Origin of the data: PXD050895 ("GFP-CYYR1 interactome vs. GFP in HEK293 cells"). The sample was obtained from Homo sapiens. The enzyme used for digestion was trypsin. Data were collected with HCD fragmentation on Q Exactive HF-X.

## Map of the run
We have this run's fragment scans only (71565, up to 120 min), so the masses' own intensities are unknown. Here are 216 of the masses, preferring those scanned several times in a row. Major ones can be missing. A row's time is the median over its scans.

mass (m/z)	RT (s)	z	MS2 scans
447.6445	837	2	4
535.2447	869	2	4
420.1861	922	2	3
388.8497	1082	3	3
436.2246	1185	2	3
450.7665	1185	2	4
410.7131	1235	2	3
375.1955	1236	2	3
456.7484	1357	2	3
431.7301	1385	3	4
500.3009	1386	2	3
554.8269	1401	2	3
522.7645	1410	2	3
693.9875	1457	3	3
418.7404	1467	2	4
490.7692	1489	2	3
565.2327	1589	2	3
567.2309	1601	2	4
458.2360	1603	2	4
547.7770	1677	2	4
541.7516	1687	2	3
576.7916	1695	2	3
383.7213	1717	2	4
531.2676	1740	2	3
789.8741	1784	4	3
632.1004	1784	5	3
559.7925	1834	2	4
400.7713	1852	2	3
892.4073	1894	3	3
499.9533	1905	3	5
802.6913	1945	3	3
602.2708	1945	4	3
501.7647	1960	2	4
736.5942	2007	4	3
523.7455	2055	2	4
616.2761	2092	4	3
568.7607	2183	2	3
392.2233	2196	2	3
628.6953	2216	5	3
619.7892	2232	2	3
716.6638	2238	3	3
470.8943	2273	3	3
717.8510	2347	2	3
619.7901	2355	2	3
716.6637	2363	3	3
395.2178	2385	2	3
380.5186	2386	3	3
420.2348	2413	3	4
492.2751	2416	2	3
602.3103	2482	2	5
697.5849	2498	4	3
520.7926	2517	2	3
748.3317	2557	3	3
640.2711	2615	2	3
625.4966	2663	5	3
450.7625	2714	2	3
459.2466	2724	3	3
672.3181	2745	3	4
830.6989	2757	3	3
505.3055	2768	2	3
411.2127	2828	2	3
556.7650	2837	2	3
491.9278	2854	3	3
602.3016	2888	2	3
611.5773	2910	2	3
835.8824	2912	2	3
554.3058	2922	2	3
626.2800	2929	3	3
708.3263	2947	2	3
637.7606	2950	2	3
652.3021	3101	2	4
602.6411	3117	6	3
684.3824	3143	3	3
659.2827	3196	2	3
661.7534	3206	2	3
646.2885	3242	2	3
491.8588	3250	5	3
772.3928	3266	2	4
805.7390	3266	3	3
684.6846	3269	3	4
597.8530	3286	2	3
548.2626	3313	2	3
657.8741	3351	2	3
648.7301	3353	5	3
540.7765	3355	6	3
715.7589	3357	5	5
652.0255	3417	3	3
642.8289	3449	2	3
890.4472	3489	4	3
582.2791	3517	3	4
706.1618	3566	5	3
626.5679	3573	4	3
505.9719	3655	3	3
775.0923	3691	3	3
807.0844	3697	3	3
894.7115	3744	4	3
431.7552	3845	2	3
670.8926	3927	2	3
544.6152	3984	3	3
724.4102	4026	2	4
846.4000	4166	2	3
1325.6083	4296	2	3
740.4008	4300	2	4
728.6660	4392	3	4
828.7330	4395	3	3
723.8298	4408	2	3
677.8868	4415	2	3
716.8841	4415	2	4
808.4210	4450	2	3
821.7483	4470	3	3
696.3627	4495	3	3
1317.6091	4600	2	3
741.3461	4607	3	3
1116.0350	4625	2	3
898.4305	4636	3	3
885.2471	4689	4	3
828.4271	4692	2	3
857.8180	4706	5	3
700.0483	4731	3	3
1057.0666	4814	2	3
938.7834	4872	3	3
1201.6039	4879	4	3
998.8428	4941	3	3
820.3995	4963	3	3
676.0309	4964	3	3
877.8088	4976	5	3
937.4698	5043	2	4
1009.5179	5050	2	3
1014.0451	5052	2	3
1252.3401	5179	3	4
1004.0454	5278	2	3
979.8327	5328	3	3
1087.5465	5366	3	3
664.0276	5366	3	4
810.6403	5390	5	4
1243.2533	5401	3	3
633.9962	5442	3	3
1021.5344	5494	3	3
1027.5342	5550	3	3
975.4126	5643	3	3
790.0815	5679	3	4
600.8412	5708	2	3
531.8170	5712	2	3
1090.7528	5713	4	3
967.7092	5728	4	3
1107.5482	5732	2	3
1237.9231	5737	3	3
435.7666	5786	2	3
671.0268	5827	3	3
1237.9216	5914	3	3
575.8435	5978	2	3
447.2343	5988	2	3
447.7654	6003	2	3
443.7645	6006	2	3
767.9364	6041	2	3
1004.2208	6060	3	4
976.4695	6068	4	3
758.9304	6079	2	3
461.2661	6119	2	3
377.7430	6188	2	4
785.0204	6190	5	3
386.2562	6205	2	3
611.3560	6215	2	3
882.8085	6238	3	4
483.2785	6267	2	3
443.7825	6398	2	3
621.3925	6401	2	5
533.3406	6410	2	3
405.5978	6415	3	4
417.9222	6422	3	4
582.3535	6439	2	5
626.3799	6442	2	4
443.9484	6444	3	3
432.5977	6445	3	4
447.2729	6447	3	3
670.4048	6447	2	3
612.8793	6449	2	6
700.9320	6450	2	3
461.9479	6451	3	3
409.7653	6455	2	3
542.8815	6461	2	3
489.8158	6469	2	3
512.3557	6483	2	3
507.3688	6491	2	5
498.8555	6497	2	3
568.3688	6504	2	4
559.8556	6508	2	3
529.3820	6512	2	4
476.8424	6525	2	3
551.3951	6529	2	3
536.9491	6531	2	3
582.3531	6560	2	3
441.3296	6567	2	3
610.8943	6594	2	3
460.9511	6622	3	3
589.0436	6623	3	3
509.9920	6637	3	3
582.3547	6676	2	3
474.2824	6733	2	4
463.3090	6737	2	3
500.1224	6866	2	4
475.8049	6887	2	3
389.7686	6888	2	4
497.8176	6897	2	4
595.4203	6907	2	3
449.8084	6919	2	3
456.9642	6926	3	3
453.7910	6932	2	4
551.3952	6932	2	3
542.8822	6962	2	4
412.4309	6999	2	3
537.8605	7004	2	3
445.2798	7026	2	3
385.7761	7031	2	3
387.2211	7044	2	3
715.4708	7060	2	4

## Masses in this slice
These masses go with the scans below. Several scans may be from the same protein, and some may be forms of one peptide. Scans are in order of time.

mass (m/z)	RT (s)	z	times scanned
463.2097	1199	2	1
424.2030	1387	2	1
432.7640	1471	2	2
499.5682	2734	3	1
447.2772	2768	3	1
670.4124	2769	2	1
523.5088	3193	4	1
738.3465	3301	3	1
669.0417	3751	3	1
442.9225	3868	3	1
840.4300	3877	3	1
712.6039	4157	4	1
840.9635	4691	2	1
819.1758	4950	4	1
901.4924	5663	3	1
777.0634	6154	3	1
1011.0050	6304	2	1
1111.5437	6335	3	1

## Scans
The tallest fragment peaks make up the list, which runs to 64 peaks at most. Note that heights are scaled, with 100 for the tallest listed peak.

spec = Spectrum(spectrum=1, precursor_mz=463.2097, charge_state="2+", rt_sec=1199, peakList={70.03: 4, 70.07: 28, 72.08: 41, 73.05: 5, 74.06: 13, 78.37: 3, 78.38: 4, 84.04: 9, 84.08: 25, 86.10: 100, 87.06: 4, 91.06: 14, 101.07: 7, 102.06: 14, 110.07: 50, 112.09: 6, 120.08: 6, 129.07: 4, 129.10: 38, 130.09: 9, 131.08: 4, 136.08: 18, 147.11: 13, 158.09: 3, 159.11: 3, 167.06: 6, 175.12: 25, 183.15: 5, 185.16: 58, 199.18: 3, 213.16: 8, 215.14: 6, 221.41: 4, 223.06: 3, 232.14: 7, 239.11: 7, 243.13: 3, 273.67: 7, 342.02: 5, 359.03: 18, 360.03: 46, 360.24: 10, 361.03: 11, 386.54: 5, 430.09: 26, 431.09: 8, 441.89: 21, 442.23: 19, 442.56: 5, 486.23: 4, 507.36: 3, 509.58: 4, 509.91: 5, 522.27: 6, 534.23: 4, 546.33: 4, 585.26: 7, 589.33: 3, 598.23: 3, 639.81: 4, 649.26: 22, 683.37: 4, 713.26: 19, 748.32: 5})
Assigned peaks: y1 +R 175.12, y4 +M(ox)M(ox)E 598.23, y5 +D 713.26, b2 +LV 213.16, y1-NH3 158.09, y5-CH4SO 649.26, a2 185.16, Imm-V 72.08, Imm-E-H2O 84.04, Imm-L/I 86.10, Imm-E 102.06, Imm-R-NH3 112.09
Proposed sequence: LVDM(ox)M(ox)ER
ID confidence: probable, 95%
Source protein: ATP-dependent RNA helicase DDX3X (DDX3X, O00571) (or a close relative)

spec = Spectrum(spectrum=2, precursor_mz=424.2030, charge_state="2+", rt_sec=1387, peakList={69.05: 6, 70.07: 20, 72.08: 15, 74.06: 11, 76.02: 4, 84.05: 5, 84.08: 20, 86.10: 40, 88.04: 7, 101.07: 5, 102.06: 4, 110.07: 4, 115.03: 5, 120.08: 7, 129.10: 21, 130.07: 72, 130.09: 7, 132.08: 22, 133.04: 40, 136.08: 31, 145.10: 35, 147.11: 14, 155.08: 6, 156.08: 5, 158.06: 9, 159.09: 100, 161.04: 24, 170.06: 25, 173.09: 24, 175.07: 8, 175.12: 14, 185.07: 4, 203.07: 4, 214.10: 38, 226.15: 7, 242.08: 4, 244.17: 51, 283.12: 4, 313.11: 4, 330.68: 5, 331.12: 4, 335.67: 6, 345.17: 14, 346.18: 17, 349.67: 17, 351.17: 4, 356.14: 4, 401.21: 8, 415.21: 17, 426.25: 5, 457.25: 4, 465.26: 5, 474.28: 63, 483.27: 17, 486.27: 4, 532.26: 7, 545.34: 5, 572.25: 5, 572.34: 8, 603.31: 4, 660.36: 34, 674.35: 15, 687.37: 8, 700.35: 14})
Assigned peaks: y1 +K 147.11, y2 +P 244.17, y6 572.34, y7 +D 687.37, b2 +GC 161.04, y1-H2O 129.10, y1-NH3 130.09, y2-H2O 226.15, y7-NH3++ 335.67, a2 133.04, internal DGGT 331.12, Imm-P 70.07, Imm-T 74.06, Imm-K-NH3 84.08, Imm-L/I 86.10, Imm-D 88.04
Proposed sequence: GCDGGTIPK
ID confidence: confident, 99%
Source protein: Replication termination factor 2 (RTF2, Q9BY42)

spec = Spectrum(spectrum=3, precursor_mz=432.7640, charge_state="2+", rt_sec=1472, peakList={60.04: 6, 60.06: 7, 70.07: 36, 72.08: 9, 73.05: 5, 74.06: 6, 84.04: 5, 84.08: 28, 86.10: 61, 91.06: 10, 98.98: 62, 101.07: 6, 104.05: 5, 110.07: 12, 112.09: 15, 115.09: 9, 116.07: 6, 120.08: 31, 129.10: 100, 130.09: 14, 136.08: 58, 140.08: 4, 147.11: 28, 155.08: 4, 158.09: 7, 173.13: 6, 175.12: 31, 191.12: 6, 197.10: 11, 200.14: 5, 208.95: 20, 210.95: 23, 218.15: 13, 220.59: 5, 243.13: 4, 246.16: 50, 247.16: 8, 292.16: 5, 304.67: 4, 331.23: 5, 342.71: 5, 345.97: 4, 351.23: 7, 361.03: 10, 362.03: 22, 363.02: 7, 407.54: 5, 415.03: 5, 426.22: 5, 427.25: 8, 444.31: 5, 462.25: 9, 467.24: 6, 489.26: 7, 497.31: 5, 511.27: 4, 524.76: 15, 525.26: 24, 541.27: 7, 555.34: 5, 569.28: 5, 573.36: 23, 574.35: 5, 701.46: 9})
Assigned peaks: y1 +K 147.11, y2 +A 218.15, y3 +L 331.23, y4 +L 444.31, y5 +E 573.36, y6 +K 701.46, y6++ 351.23, b2 +YK 292.16, y1-H2O 129.10, y1-NH3 130.09, y5-H2O 555.34, y6-NH3++ 342.71, Imm-E-H2O 84.04, Imm-K-NH3 84.08, Imm-L/I 86.10, Imm-Y 136.08
Proposed sequence: YKELLAK
ID confidence: confident, 99%
Source protein: Phosphatidylinositol-3,5-bisphosphate 3-phosphatase MTMR2 (MTMR2, Q13614)

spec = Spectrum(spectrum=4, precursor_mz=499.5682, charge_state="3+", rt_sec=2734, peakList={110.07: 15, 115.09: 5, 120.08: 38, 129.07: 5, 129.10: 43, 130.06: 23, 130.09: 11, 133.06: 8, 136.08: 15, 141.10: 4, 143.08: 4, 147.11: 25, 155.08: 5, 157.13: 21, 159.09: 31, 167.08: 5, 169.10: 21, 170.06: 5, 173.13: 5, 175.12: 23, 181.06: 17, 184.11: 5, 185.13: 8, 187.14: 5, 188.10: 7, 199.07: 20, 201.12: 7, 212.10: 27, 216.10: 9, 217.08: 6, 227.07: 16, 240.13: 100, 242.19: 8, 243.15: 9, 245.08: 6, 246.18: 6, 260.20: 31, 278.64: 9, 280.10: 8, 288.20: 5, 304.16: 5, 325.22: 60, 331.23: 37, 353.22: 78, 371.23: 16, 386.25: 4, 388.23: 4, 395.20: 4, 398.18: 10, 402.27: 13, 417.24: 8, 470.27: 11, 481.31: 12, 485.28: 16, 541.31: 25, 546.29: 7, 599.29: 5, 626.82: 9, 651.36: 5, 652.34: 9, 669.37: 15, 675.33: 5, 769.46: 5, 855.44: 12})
Assigned peaks: y1 +K 147.11, y2 +V 246.18, y4 +SH 470.27, y5 +A 541.31, y6 +Q 669.37, y7 +W 855.44, y10++ +PNW 626.82, b2 +ED 245.08, y1-H2O 129.10, y1-NH3 130.09, y6-H2O 651.36, y6-NH3 652.34, b2-H2O 227.07, a2 217.08, internal ASHV 395.20, internal PNW 398.18, Imm-H 110.07, Imm-W 159.09
Proposed sequence: EDPNWWQASHVK
ID confidence: confident, 99%
Source protein: Protein PALS2 (PALS2, Q9NZW5)

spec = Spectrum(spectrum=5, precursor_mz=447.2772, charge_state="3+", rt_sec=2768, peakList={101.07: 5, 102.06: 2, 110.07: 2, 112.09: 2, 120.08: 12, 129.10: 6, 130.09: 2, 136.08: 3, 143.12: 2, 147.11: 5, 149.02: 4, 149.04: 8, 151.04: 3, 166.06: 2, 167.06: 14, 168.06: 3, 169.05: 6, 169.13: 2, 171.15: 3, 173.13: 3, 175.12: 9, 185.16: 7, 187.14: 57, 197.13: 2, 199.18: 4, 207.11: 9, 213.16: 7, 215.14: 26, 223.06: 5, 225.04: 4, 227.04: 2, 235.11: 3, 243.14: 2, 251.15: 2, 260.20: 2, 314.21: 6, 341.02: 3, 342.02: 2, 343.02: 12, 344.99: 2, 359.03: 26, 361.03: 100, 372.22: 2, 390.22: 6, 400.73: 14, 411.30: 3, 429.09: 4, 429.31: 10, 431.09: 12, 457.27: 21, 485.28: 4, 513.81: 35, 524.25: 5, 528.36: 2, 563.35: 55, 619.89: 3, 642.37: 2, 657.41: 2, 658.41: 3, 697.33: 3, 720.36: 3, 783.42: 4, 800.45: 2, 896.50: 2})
Assigned peaks: y1 +R 175.12, y7++ 372.22, y8 +G 800.45, y8++ 400.73, y9++ +I 457.27, y10++ +L 513.81, y11++ +V 563.35, y12++ +L 619.89, b2 +TL 215.14, b3 +V 314.21, y8-NH3 783.42, y9-NH3 896.50, b2-H2O 197.13, a2 187.14, internal LV-CO 185.16, internal LV 213.16, Imm-Q 101.07, Imm-R-NH3 112.09
Proposed sequence: TLVLIGAQGVGRR
ID confidence: confident, 99%
Source protein: Protein PALS2 (PALS2, Q9NZW5) (or a close relative)

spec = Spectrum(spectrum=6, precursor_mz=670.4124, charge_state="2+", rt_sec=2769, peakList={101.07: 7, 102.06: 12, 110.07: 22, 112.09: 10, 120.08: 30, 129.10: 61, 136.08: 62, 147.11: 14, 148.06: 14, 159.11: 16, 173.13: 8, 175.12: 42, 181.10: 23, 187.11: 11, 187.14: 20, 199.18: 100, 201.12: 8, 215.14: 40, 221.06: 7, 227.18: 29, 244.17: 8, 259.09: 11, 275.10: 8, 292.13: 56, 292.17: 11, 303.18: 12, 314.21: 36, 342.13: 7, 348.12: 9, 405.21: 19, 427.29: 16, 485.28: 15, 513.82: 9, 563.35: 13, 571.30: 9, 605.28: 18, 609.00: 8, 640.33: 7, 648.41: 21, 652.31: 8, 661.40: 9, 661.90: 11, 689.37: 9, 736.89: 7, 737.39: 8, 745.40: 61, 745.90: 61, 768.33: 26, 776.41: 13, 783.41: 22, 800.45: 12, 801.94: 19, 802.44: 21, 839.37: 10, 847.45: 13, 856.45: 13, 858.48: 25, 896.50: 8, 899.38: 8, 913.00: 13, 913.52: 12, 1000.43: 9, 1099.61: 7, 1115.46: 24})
The same neutral mass as scan 5, in a different charge state and at about the same time. Shared peaks include that scan's b2, b3, y1, y8, y10++ and y11++.
Assigned peaks: y1 +R 175.12, y8 800.45, y10++ +LI 513.82, y11++ +V 563.35, b2 +TL 215.14, b3 +V 314.21, b4 +L 427.29, y8-NH3 783.41, y9-NH3 896.50, a2 187.14, parent-NH3++ 661.90, Imm-Q 101.07, Imm-R-NH3 112.09
Proposed sequence: TLVLIGAQGVGRR
ID confidence: probable, 90%
Source protein: Protein PALS2 (PALS2, Q9NZW5) (or a close relative)

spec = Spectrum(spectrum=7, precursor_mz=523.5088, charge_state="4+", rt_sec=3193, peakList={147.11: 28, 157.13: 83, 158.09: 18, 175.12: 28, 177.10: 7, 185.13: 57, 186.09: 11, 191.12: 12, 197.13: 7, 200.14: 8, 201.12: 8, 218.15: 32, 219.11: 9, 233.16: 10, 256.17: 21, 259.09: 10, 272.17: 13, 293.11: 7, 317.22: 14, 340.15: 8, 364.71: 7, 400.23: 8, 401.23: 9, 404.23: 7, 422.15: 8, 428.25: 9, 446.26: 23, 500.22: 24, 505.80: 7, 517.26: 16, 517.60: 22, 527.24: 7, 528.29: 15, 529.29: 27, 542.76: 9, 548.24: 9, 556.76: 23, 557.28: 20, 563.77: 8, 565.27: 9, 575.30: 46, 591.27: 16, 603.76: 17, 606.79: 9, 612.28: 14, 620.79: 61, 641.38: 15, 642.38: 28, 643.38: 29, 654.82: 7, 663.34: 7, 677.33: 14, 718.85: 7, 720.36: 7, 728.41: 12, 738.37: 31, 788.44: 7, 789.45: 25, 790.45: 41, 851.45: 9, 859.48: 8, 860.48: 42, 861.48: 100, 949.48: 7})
Assigned peaks: y1 +K 147.11, y2 +A 218.15, y3 +V 317.22, y4 +E 446.26, y5 +E 575.30, y6 +Y 738.37, y7 +I 851.45, b2 +NA 186.09, b8++ 500.22, b9++ +I 556.76, b10++ +Q 620.79, b11++ +I 677.33, y2-H2O 200.14, y2-NH3 201.12, y4-H2O 428.25, y6-H2O 720.36, b9-NH3++ 548.24, b10-NH3++ 612.28, a2 158.09, internal YEE 422.15
Proposed sequence: NAEFDRHEIQIYEEVAK
ID confidence: confident, 99%
Source protein: Protein PALS2 (PALS2, Q9NZW5)
Apparently also in the isolation window: AIAFLQQPR (2+), giving y1 175.12, b2 185.13, b3 256.17, y2 272.17, y3 400.23, y5 641.38, y6 788.44, y7 859.48

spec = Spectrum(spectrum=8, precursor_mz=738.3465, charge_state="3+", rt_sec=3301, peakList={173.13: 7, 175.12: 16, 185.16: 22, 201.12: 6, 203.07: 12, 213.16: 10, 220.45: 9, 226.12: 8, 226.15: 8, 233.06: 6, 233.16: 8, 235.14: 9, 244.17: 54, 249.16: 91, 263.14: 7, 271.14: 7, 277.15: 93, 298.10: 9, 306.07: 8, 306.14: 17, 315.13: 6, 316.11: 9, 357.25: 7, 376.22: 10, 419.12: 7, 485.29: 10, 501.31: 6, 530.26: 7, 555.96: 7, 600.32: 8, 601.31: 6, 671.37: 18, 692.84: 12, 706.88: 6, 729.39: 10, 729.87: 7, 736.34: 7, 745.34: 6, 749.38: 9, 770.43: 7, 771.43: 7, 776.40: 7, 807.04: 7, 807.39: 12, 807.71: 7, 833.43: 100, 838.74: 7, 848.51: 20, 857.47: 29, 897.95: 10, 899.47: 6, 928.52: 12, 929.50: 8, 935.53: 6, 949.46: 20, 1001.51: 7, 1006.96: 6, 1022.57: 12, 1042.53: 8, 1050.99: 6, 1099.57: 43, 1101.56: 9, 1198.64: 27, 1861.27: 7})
Assigned peaks: y1 +R 175.12, y6 729.39, y12++ 692.84, y13++ +L 749.38, y15++ +PA 833.43, y16++ +E 897.95, y17++ +C 949.46, y18++ +D 1006.96, b3 +(ac)-ASD 316.11, b4 +C 419.12, y14-NH3++ 776.40, b3-H2O 298.10, internal SDC 306.07
Proposed sequence: (ac)-ASDCEPALNQAEGRNPTLER
ID confidence: probable, 90%
Source protein: Neurochondrin (NCDN, Q9UBB6)
Apparently also in the isolation window: IYVGNASVAQDIPK (2+), giving y2 244.17, b2 277.15, y3 357.25, y6 671.37, y8 857.47, y11 1099.57, y12 1198.64

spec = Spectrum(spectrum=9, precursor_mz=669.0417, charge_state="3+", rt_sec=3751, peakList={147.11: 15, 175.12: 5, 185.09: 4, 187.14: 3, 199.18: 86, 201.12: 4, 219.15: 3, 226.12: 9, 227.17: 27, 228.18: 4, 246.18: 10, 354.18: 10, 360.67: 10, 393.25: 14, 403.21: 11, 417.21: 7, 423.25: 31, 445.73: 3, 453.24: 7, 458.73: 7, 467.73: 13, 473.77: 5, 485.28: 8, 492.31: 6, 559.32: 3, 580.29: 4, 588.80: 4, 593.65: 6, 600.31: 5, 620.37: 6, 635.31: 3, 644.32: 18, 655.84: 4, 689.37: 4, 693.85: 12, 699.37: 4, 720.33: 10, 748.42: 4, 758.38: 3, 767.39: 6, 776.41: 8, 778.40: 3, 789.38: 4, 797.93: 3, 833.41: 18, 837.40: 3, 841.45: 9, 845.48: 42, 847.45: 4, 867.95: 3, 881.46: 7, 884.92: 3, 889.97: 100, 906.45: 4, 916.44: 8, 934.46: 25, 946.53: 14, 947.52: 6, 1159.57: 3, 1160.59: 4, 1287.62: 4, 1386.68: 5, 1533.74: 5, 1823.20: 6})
Assigned peaks: y1 +K 147.11, y2 +V 246.18, y3 +F 393.25, y4 +V 492.31, y5 +Q 620.37, y6 +Q 748.42, y7 +P 845.48, y7++ 423.25, y8 +T 946.53, y8++ 473.77, y13++ 797.93, y14++ +S 841.45, y15++ +P 889.97, y15+++ 593.65, b2 +IL 227.17, y15-NH3++ 881.46, a2 199.18, internal PS 185.09, internal PQ 226.12, internal PQQ 354.18, internal PQQV 453.24, internal PQQVF 600.31, internal PQQVFV 699.37, internal PSYRDT 720.33
Proposed sequence: ILPSYRDTITPQQVFVK
ID confidence: confident, 99%
Source protein: Protein PALS2 (PALS2, Q9NZW5)

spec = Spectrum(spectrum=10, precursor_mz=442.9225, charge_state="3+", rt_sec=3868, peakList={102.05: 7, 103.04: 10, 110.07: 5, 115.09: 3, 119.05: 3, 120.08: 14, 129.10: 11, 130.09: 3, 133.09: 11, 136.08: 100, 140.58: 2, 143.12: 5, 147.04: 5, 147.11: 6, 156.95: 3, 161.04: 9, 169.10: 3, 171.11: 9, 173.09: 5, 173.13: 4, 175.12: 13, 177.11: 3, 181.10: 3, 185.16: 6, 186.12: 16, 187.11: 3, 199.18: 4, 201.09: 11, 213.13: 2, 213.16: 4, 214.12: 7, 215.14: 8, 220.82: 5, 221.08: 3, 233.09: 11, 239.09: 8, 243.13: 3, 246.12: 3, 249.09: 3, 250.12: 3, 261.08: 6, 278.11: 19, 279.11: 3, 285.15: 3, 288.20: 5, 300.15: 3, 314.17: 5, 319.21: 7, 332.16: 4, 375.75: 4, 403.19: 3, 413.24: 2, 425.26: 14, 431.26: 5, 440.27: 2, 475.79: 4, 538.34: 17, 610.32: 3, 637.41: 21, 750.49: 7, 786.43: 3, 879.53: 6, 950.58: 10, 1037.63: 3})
Assigned peaks: y1 +R 175.12, y2 +I 288.20, y3 +H 425.26, y3++ 213.13, y4 +I 538.34, y5 +V 637.41, y5++ 319.21, y6 +I 750.49, y6++ 375.75, y7 +E 879.53, y7++ 440.27, y8 +A 950.58, y8++ 475.79, b2 +YN 278.11, y7-H2O++ 431.26, b2-NH3 261.08, a2 250.12, internal VA-CO 143.12, internal VA 171.11, internal AE-CO 173.09, internal IV-CO 185.16, internal NV-CO 186.12, internal AE 201.09, internal IV 213.16, internal NV 214.12, internal EI-CO 215.14, internal EI 243.13, internal NVA 285.15, internal VAE 300.15, internal AEI 314.17, internal VAEI 413.24, Imm-E 102.05, Imm-H 110.07, Imm-Y 136.08
Proposed sequence: YNVAEIVIHIR
ID confidence: confident, 99%
Source protein: Kinetochore protein Nuf2 (NUF2, Q9BZD4)

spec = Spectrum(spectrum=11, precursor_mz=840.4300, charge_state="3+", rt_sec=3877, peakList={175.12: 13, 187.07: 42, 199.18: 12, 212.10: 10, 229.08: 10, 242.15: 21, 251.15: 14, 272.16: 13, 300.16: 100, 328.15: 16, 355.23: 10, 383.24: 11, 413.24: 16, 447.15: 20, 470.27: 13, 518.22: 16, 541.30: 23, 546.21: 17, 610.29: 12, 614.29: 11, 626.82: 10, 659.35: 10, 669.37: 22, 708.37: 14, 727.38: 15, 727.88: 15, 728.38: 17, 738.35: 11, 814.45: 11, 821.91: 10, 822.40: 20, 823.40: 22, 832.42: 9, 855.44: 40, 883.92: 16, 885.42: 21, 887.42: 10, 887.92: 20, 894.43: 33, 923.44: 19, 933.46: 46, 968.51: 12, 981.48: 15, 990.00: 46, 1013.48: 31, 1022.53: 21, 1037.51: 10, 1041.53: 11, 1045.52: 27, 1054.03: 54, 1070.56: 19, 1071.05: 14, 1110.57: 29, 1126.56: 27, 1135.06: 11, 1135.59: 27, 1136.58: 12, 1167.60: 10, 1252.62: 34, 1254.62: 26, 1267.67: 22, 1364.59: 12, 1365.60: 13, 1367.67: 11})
Against scan 4, the neutral mass is about 1022.59 Da heavier. Shared peaks include scan 4's y4, y6, y7 and y10++. Shifted by that mass: that scan's b2 to 1267.67 (b11 here).
Assigned peaks: y3 +HVK 383.24, y4 +S 470.27, y6 +QA 669.37, y7 +W 855.44, y8 +W 1041.53, y10 +PN 1252.62, y10++ 626.82, y11 +D 1367.67, y14++ +NRE 883.92, y15++ +V 933.46, y17++ +QI 1054.03, y18++ +L 1110.57, b2 +GE 187.07, b3 +I 300.16, b4 +L 413.24, b5 +Q 541.30, b11 1267.67, b16++ 990.00, y17-NH3++ 1045.52, b10-NH3 1135.59, b16-NH3++ 981.48, a3 272.16, internal PN 212.10, internal LQ 242.15, internal ILQ 355.23
Proposed sequence: GEILQIVNREDPNWWQASHVK
ID confidence: confident, 99%
Source protein: Protein PALS2 (PALS2, Q9NZW5)

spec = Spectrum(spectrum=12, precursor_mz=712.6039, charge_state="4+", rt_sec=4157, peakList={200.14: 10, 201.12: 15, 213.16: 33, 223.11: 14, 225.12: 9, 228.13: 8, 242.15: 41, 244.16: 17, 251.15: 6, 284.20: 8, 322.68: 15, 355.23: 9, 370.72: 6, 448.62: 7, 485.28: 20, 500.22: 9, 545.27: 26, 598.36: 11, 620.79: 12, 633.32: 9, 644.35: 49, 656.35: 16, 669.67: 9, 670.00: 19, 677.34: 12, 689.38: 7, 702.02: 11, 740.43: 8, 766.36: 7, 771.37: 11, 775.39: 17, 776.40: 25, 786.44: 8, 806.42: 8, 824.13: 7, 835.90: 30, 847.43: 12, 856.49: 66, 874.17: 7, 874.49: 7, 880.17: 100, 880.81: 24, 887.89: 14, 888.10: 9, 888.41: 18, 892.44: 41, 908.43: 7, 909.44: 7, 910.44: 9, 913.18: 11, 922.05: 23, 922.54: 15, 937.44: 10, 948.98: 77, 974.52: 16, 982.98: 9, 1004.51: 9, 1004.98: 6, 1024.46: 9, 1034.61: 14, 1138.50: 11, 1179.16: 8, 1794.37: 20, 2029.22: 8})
Against scan 7, this peptide measures about 756.38 Da heavier. Recurring here: that scan's b8++, b10++ and b11++. Shifted by that mass: that scan's y2 to 974.52 (y8 here).
Assigned peaks: y5 644.35, y5++ 322.68, y6 +M 775.39, y8 +AK 974.52, y21+++ 888.10, b8++ 500.22, b10++ +IQ 620.79, b11++ +I 677.34, b14++ +YEE 887.89, b15++ +V 937.44
Proposed sequence: NAEFDRHEIQIYEEVAKMPPFQR
ID confidence: probable, 90%
Source protein: Protein PALS2 (PALS2, Q9NZW5)

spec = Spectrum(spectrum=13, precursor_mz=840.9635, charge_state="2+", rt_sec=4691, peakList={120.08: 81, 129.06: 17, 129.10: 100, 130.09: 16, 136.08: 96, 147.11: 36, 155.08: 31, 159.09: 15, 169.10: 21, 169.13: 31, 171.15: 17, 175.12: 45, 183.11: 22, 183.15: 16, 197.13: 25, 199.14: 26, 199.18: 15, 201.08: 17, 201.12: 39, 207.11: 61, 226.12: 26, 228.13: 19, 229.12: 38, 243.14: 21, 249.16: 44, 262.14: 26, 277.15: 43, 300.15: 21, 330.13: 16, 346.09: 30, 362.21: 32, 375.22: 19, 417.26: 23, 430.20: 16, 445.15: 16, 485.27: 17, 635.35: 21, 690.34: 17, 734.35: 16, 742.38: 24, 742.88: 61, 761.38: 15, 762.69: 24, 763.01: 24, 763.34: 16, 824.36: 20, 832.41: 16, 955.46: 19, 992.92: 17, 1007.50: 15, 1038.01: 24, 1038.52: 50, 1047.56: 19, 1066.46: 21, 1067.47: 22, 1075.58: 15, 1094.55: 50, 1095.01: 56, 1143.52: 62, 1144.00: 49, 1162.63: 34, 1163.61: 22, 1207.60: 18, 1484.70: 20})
Assigned peaks: y1 +K 147.11, y2 +D 262.14, y3 +L 375.22, y10 1162.63, b2 +LY 277.15, y1-H2O 129.10, y1-NH3 130.09, a2 249.16, Imm-F 120.08, Imm-Y 136.08
Proposed sequence: LYNKDAVIEFLLDK
ID confidence: probable, 90%
Source protein: Replication termination factor 2 (RTF2, Q9BY42)

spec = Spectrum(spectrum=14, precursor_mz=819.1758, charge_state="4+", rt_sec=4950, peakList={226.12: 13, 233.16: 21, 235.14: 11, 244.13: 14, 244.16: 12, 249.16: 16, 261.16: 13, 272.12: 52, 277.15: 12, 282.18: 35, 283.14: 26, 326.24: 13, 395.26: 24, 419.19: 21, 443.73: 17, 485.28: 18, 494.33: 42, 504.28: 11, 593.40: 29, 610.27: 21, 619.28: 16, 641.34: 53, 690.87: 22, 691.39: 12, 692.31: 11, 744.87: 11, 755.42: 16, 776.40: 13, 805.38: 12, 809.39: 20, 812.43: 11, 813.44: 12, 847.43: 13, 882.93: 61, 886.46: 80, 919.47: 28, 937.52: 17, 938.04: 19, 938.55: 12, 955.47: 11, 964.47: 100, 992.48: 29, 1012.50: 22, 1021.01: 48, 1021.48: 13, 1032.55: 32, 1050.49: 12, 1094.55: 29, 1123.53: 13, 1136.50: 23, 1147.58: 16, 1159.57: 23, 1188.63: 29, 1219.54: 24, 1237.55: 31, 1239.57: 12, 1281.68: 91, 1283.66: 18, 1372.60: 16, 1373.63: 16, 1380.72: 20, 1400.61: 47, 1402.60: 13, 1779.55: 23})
Assigned peaks: y7 886.46, y7++ 443.73, y11 1281.68, y11++ 641.34, y12 +V 1380.72, y12++ 690.87, y17++ 937.52, b6 805.38, b8 +LC 1021.48, b9 +D 1136.50, b10 +T 1237.55, b10++ 619.28, b11 +Y 1400.61, b10-H2O 1219.54, b10-H2O++ 610.27, b11-NH3++ 692.31, internal PAL 282.18, internal PAN 283.14, internal LLV 326.24, internal PALL 395.26, internal PALLV 494.33, internal PALLVV 593.40
Proposed sequence: INERYELCDTYPALLVVPANIPDEELKR
ID confidence: probable, 90%
Source protein: Phosphatidylinositol-3,5-bisphosphate 3-phosphatase MTMR2 (MTMR2, Q13614)

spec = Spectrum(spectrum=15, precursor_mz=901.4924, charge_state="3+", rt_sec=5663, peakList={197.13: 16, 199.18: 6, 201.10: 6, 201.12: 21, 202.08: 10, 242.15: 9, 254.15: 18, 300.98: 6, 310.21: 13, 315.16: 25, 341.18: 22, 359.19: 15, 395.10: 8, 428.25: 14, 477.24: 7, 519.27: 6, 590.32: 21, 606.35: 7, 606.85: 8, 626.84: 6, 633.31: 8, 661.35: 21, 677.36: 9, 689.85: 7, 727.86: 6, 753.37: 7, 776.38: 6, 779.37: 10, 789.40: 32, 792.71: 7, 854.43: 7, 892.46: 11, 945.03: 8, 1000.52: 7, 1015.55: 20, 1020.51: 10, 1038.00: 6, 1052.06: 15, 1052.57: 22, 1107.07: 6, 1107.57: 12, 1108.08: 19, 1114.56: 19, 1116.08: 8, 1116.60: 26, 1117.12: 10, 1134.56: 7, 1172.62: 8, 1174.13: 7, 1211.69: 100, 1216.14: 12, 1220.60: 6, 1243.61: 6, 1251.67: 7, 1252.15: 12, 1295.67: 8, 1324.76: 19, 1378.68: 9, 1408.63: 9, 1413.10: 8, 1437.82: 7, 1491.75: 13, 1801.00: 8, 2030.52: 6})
Assigned peaks: y4 519.27, y5 +A 590.32, y6 +A 661.35, y7 +Q 789.40, y9 +LI 1015.55, y11 +PV 1211.69, y11++ 606.35, y12 +L 1324.76, y19++ 1052.06, y20++ +Q 1116.08, y21++ +L 1172.62, y22++ +S 1216.14, y23++ +A 1251.67, b2 +IS 201.12, b4 +AS 359.19, b12++ 633.31, b13 +L 1378.68, b13++ 689.85, b14 +L 1491.75, b17 +PVL 1801.00, y20-H2O++ 1107.07, y20-NH3++ 1107.57, b3-H2O 254.15, b4-H2O 341.18, internal PV 197.13, internal LQ 242.15, internal LPV 310.21, internal PEHL 477.24, y11++ isotope 606.85, y20-NH3++ isotope 1108.08
Proposed sequence: ISASLQSQSPEHLLPVLIQAAQLCR
ID confidence: confident, 99%
Source protein: Signal recognition particle subunit SRP72 (SRP72, O76094)

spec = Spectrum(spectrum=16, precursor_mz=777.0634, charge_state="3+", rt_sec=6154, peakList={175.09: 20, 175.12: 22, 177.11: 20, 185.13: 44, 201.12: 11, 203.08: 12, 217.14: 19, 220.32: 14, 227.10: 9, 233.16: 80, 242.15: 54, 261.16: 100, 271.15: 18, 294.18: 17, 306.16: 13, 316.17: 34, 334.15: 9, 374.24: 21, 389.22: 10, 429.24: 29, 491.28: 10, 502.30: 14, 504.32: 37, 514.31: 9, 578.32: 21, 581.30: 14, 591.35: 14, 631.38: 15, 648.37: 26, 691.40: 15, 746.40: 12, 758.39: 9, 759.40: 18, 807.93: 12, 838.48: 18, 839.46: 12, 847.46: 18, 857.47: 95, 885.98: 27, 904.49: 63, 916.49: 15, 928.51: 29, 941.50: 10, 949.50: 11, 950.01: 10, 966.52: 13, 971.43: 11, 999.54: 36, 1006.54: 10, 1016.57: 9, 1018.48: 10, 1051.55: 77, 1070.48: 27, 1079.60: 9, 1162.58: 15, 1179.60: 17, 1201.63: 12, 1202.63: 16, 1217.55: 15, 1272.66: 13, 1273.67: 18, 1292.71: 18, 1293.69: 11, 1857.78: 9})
Assigned peaks: y1 +R 175.12, y5 631.38, y7 +PE 857.47, y7++ 429.24, y8 +A 928.51, y9 +A 999.54, y17++ 1006.54, b8 971.43, b9 +V 1070.48, b10 +F 1217.55, y7-H2O 839.46, y9-H2O++ 491.28
Proposed sequence: TSEFM(ox)PYVVFIAAPELETLR
ID confidence: probable, 90%
Source protein: Protein PALS2 (PALS2, Q9NZW5)

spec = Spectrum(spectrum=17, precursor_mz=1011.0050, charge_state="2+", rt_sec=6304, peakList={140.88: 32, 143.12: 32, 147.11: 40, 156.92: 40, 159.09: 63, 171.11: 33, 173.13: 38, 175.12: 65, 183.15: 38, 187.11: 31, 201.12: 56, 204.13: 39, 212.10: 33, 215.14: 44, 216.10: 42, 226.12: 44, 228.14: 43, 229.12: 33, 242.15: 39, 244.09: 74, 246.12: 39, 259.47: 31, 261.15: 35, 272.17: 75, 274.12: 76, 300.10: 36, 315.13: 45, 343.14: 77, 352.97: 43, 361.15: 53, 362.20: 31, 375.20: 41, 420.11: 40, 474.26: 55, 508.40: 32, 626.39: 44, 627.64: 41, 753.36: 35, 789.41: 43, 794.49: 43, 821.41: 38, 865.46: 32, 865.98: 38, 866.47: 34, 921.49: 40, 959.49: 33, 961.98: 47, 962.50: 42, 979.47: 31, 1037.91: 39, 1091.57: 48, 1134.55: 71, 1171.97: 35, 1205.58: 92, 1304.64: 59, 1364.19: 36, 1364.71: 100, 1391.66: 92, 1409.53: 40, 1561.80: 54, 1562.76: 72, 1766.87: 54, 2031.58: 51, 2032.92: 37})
Assigned peaks: y1 +K 147.11, y2 +N 261.15, y3 +N 375.20, y4 +V 474.26, y7 +DSI 789.41, y10 +DMV 1134.55, y11 +A 1205.58, y12 +V 1304.64, y13 +S 1391.66, y15 +GL 1561.80, b2 +SW 274.12, b3 +S 361.15, b3-H2O 343.14, a2 246.12, Imm-W 159.09
Proposed sequence: SWSVGLSVADMVDSIVNNK
ID confidence: confident, 99%
Source protein: Ubiquitin-conjugating enzyme E2 variant 3 (UEVLD, Q8IX04)

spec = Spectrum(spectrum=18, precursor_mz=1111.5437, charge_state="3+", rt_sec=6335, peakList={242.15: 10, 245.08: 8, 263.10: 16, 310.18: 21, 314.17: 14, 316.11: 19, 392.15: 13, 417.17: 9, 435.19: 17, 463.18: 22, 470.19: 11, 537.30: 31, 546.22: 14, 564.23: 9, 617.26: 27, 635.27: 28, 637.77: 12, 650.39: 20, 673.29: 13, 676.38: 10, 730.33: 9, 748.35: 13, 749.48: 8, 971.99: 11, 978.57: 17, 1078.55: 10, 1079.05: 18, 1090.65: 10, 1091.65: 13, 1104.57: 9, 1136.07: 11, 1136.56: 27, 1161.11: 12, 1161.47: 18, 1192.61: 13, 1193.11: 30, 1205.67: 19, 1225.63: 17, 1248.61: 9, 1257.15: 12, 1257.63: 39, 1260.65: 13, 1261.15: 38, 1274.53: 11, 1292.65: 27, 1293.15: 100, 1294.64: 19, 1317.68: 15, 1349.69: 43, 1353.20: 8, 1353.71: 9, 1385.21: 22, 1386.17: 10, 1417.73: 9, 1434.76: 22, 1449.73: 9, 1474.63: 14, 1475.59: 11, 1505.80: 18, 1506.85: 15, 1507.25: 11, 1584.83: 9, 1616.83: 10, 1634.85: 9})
Assigned peaks: y5 676.38, y10 1205.67, y16++ 971.99, y18++ +TL 1079.05, y19++ +D 1136.56, y20++ +L 1193.11, y21++ +E 1257.63, y22++ +A 1293.15, y23++ +I 1349.69, y24++ +A 1385.21, y25++ +E 1449.73, y26++ +D 1507.25, b4 435.19, b6 +EA 635.27, y19-CH4SO++ 1104.57, y20-CH4SO++ 1161.11, y21-CH4SO++ 1225.63, y21-H2O++ 1248.61, y22-CH4SO++ 1261.15, y23-CH4SO++ 1317.68, y25-CH4SO++ 1417.73, b6-H2O 617.26, internal FD 263.10, internal EAI 314.17
Proposed sequence: TAFDEAIAELDTLN(deam)EDSYKDSTLIM(ox)QLLR
ID confidence: likely, 70%
Not ruled out: other [unlikely, 30%]
Source protein: 14-3-3 protein theta (YWHAQ, P27348), if the peptide is right

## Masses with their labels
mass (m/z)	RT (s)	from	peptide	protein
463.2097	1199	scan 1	LVDM(ox)M(ox)ER	DDX3X (or a close relative)
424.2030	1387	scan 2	GCDGGTIPK	RTF2
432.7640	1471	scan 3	YKELLAK	MTMR2
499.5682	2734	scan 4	EDPNWWQASHVK	PALS2
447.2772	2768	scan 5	TLVLIGAQGVGRR	PALS2 (or a close relative)
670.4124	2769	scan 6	TLVLIGAQGVGRR	PALS2 (or a close relative)
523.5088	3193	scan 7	NAEFDRHEIQIYEEVAK	PALS2
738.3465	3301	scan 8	(ac)-ASDCEPALNQAEGRNPTLER	NCDN
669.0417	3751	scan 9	ILPSYRDTITPQQVFVK	PALS2
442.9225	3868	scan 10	YNVAEIVIHIR	NUF2
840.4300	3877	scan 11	GEILQIVNREDPNWWQASHVK	PALS2
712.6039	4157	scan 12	NAEFDRHEIQIYEEVAKMPPFQR	PALS2
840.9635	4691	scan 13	LYNKDAVIEFLLDK	RTF2
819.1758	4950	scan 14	INERYELCDTYPALLVVPANIPDEELKR	MTMR2
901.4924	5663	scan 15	ISASLQSQSPEHLLPVLIQAAQLCR	SRP72
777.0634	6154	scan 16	TSEFM(ox)PYVVFIAAPELETLR	PALS2
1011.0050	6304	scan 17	SWSVGLSVADMVDSIVNNK	UEVLD
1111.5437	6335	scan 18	TAFDEAIAELDTLN(deam)EDSYKDSTLIM(ox)QLLR (uncertain)	YWHAQ, if the peptide is right

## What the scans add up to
- Scans 2 and 13: 2 peptides of Replication termination factor 2 (RTF2, Q9BY42). These scans cover residues 2-10 and 56-69 of its 306 residues.
- Scans 3 and 14: 2 peptides of Phosphatidylinositol-3,5-bisphosphate 3-phosphatase MTMR2 (MTMR2, Q13614). These scans cover residues 230-257 and 597-603 of its 643 residues.
- Scans 4, 5, 6, 7, 9, 11, 12 and 16: 7 peptides of Protein PALS2 (PALS2, Q9NZW5). These scans cover residues 205-221, 246-266, 316-338, 340-352 and 446-465 of its 540 residues. 1 of the peptides could also come from a close relative.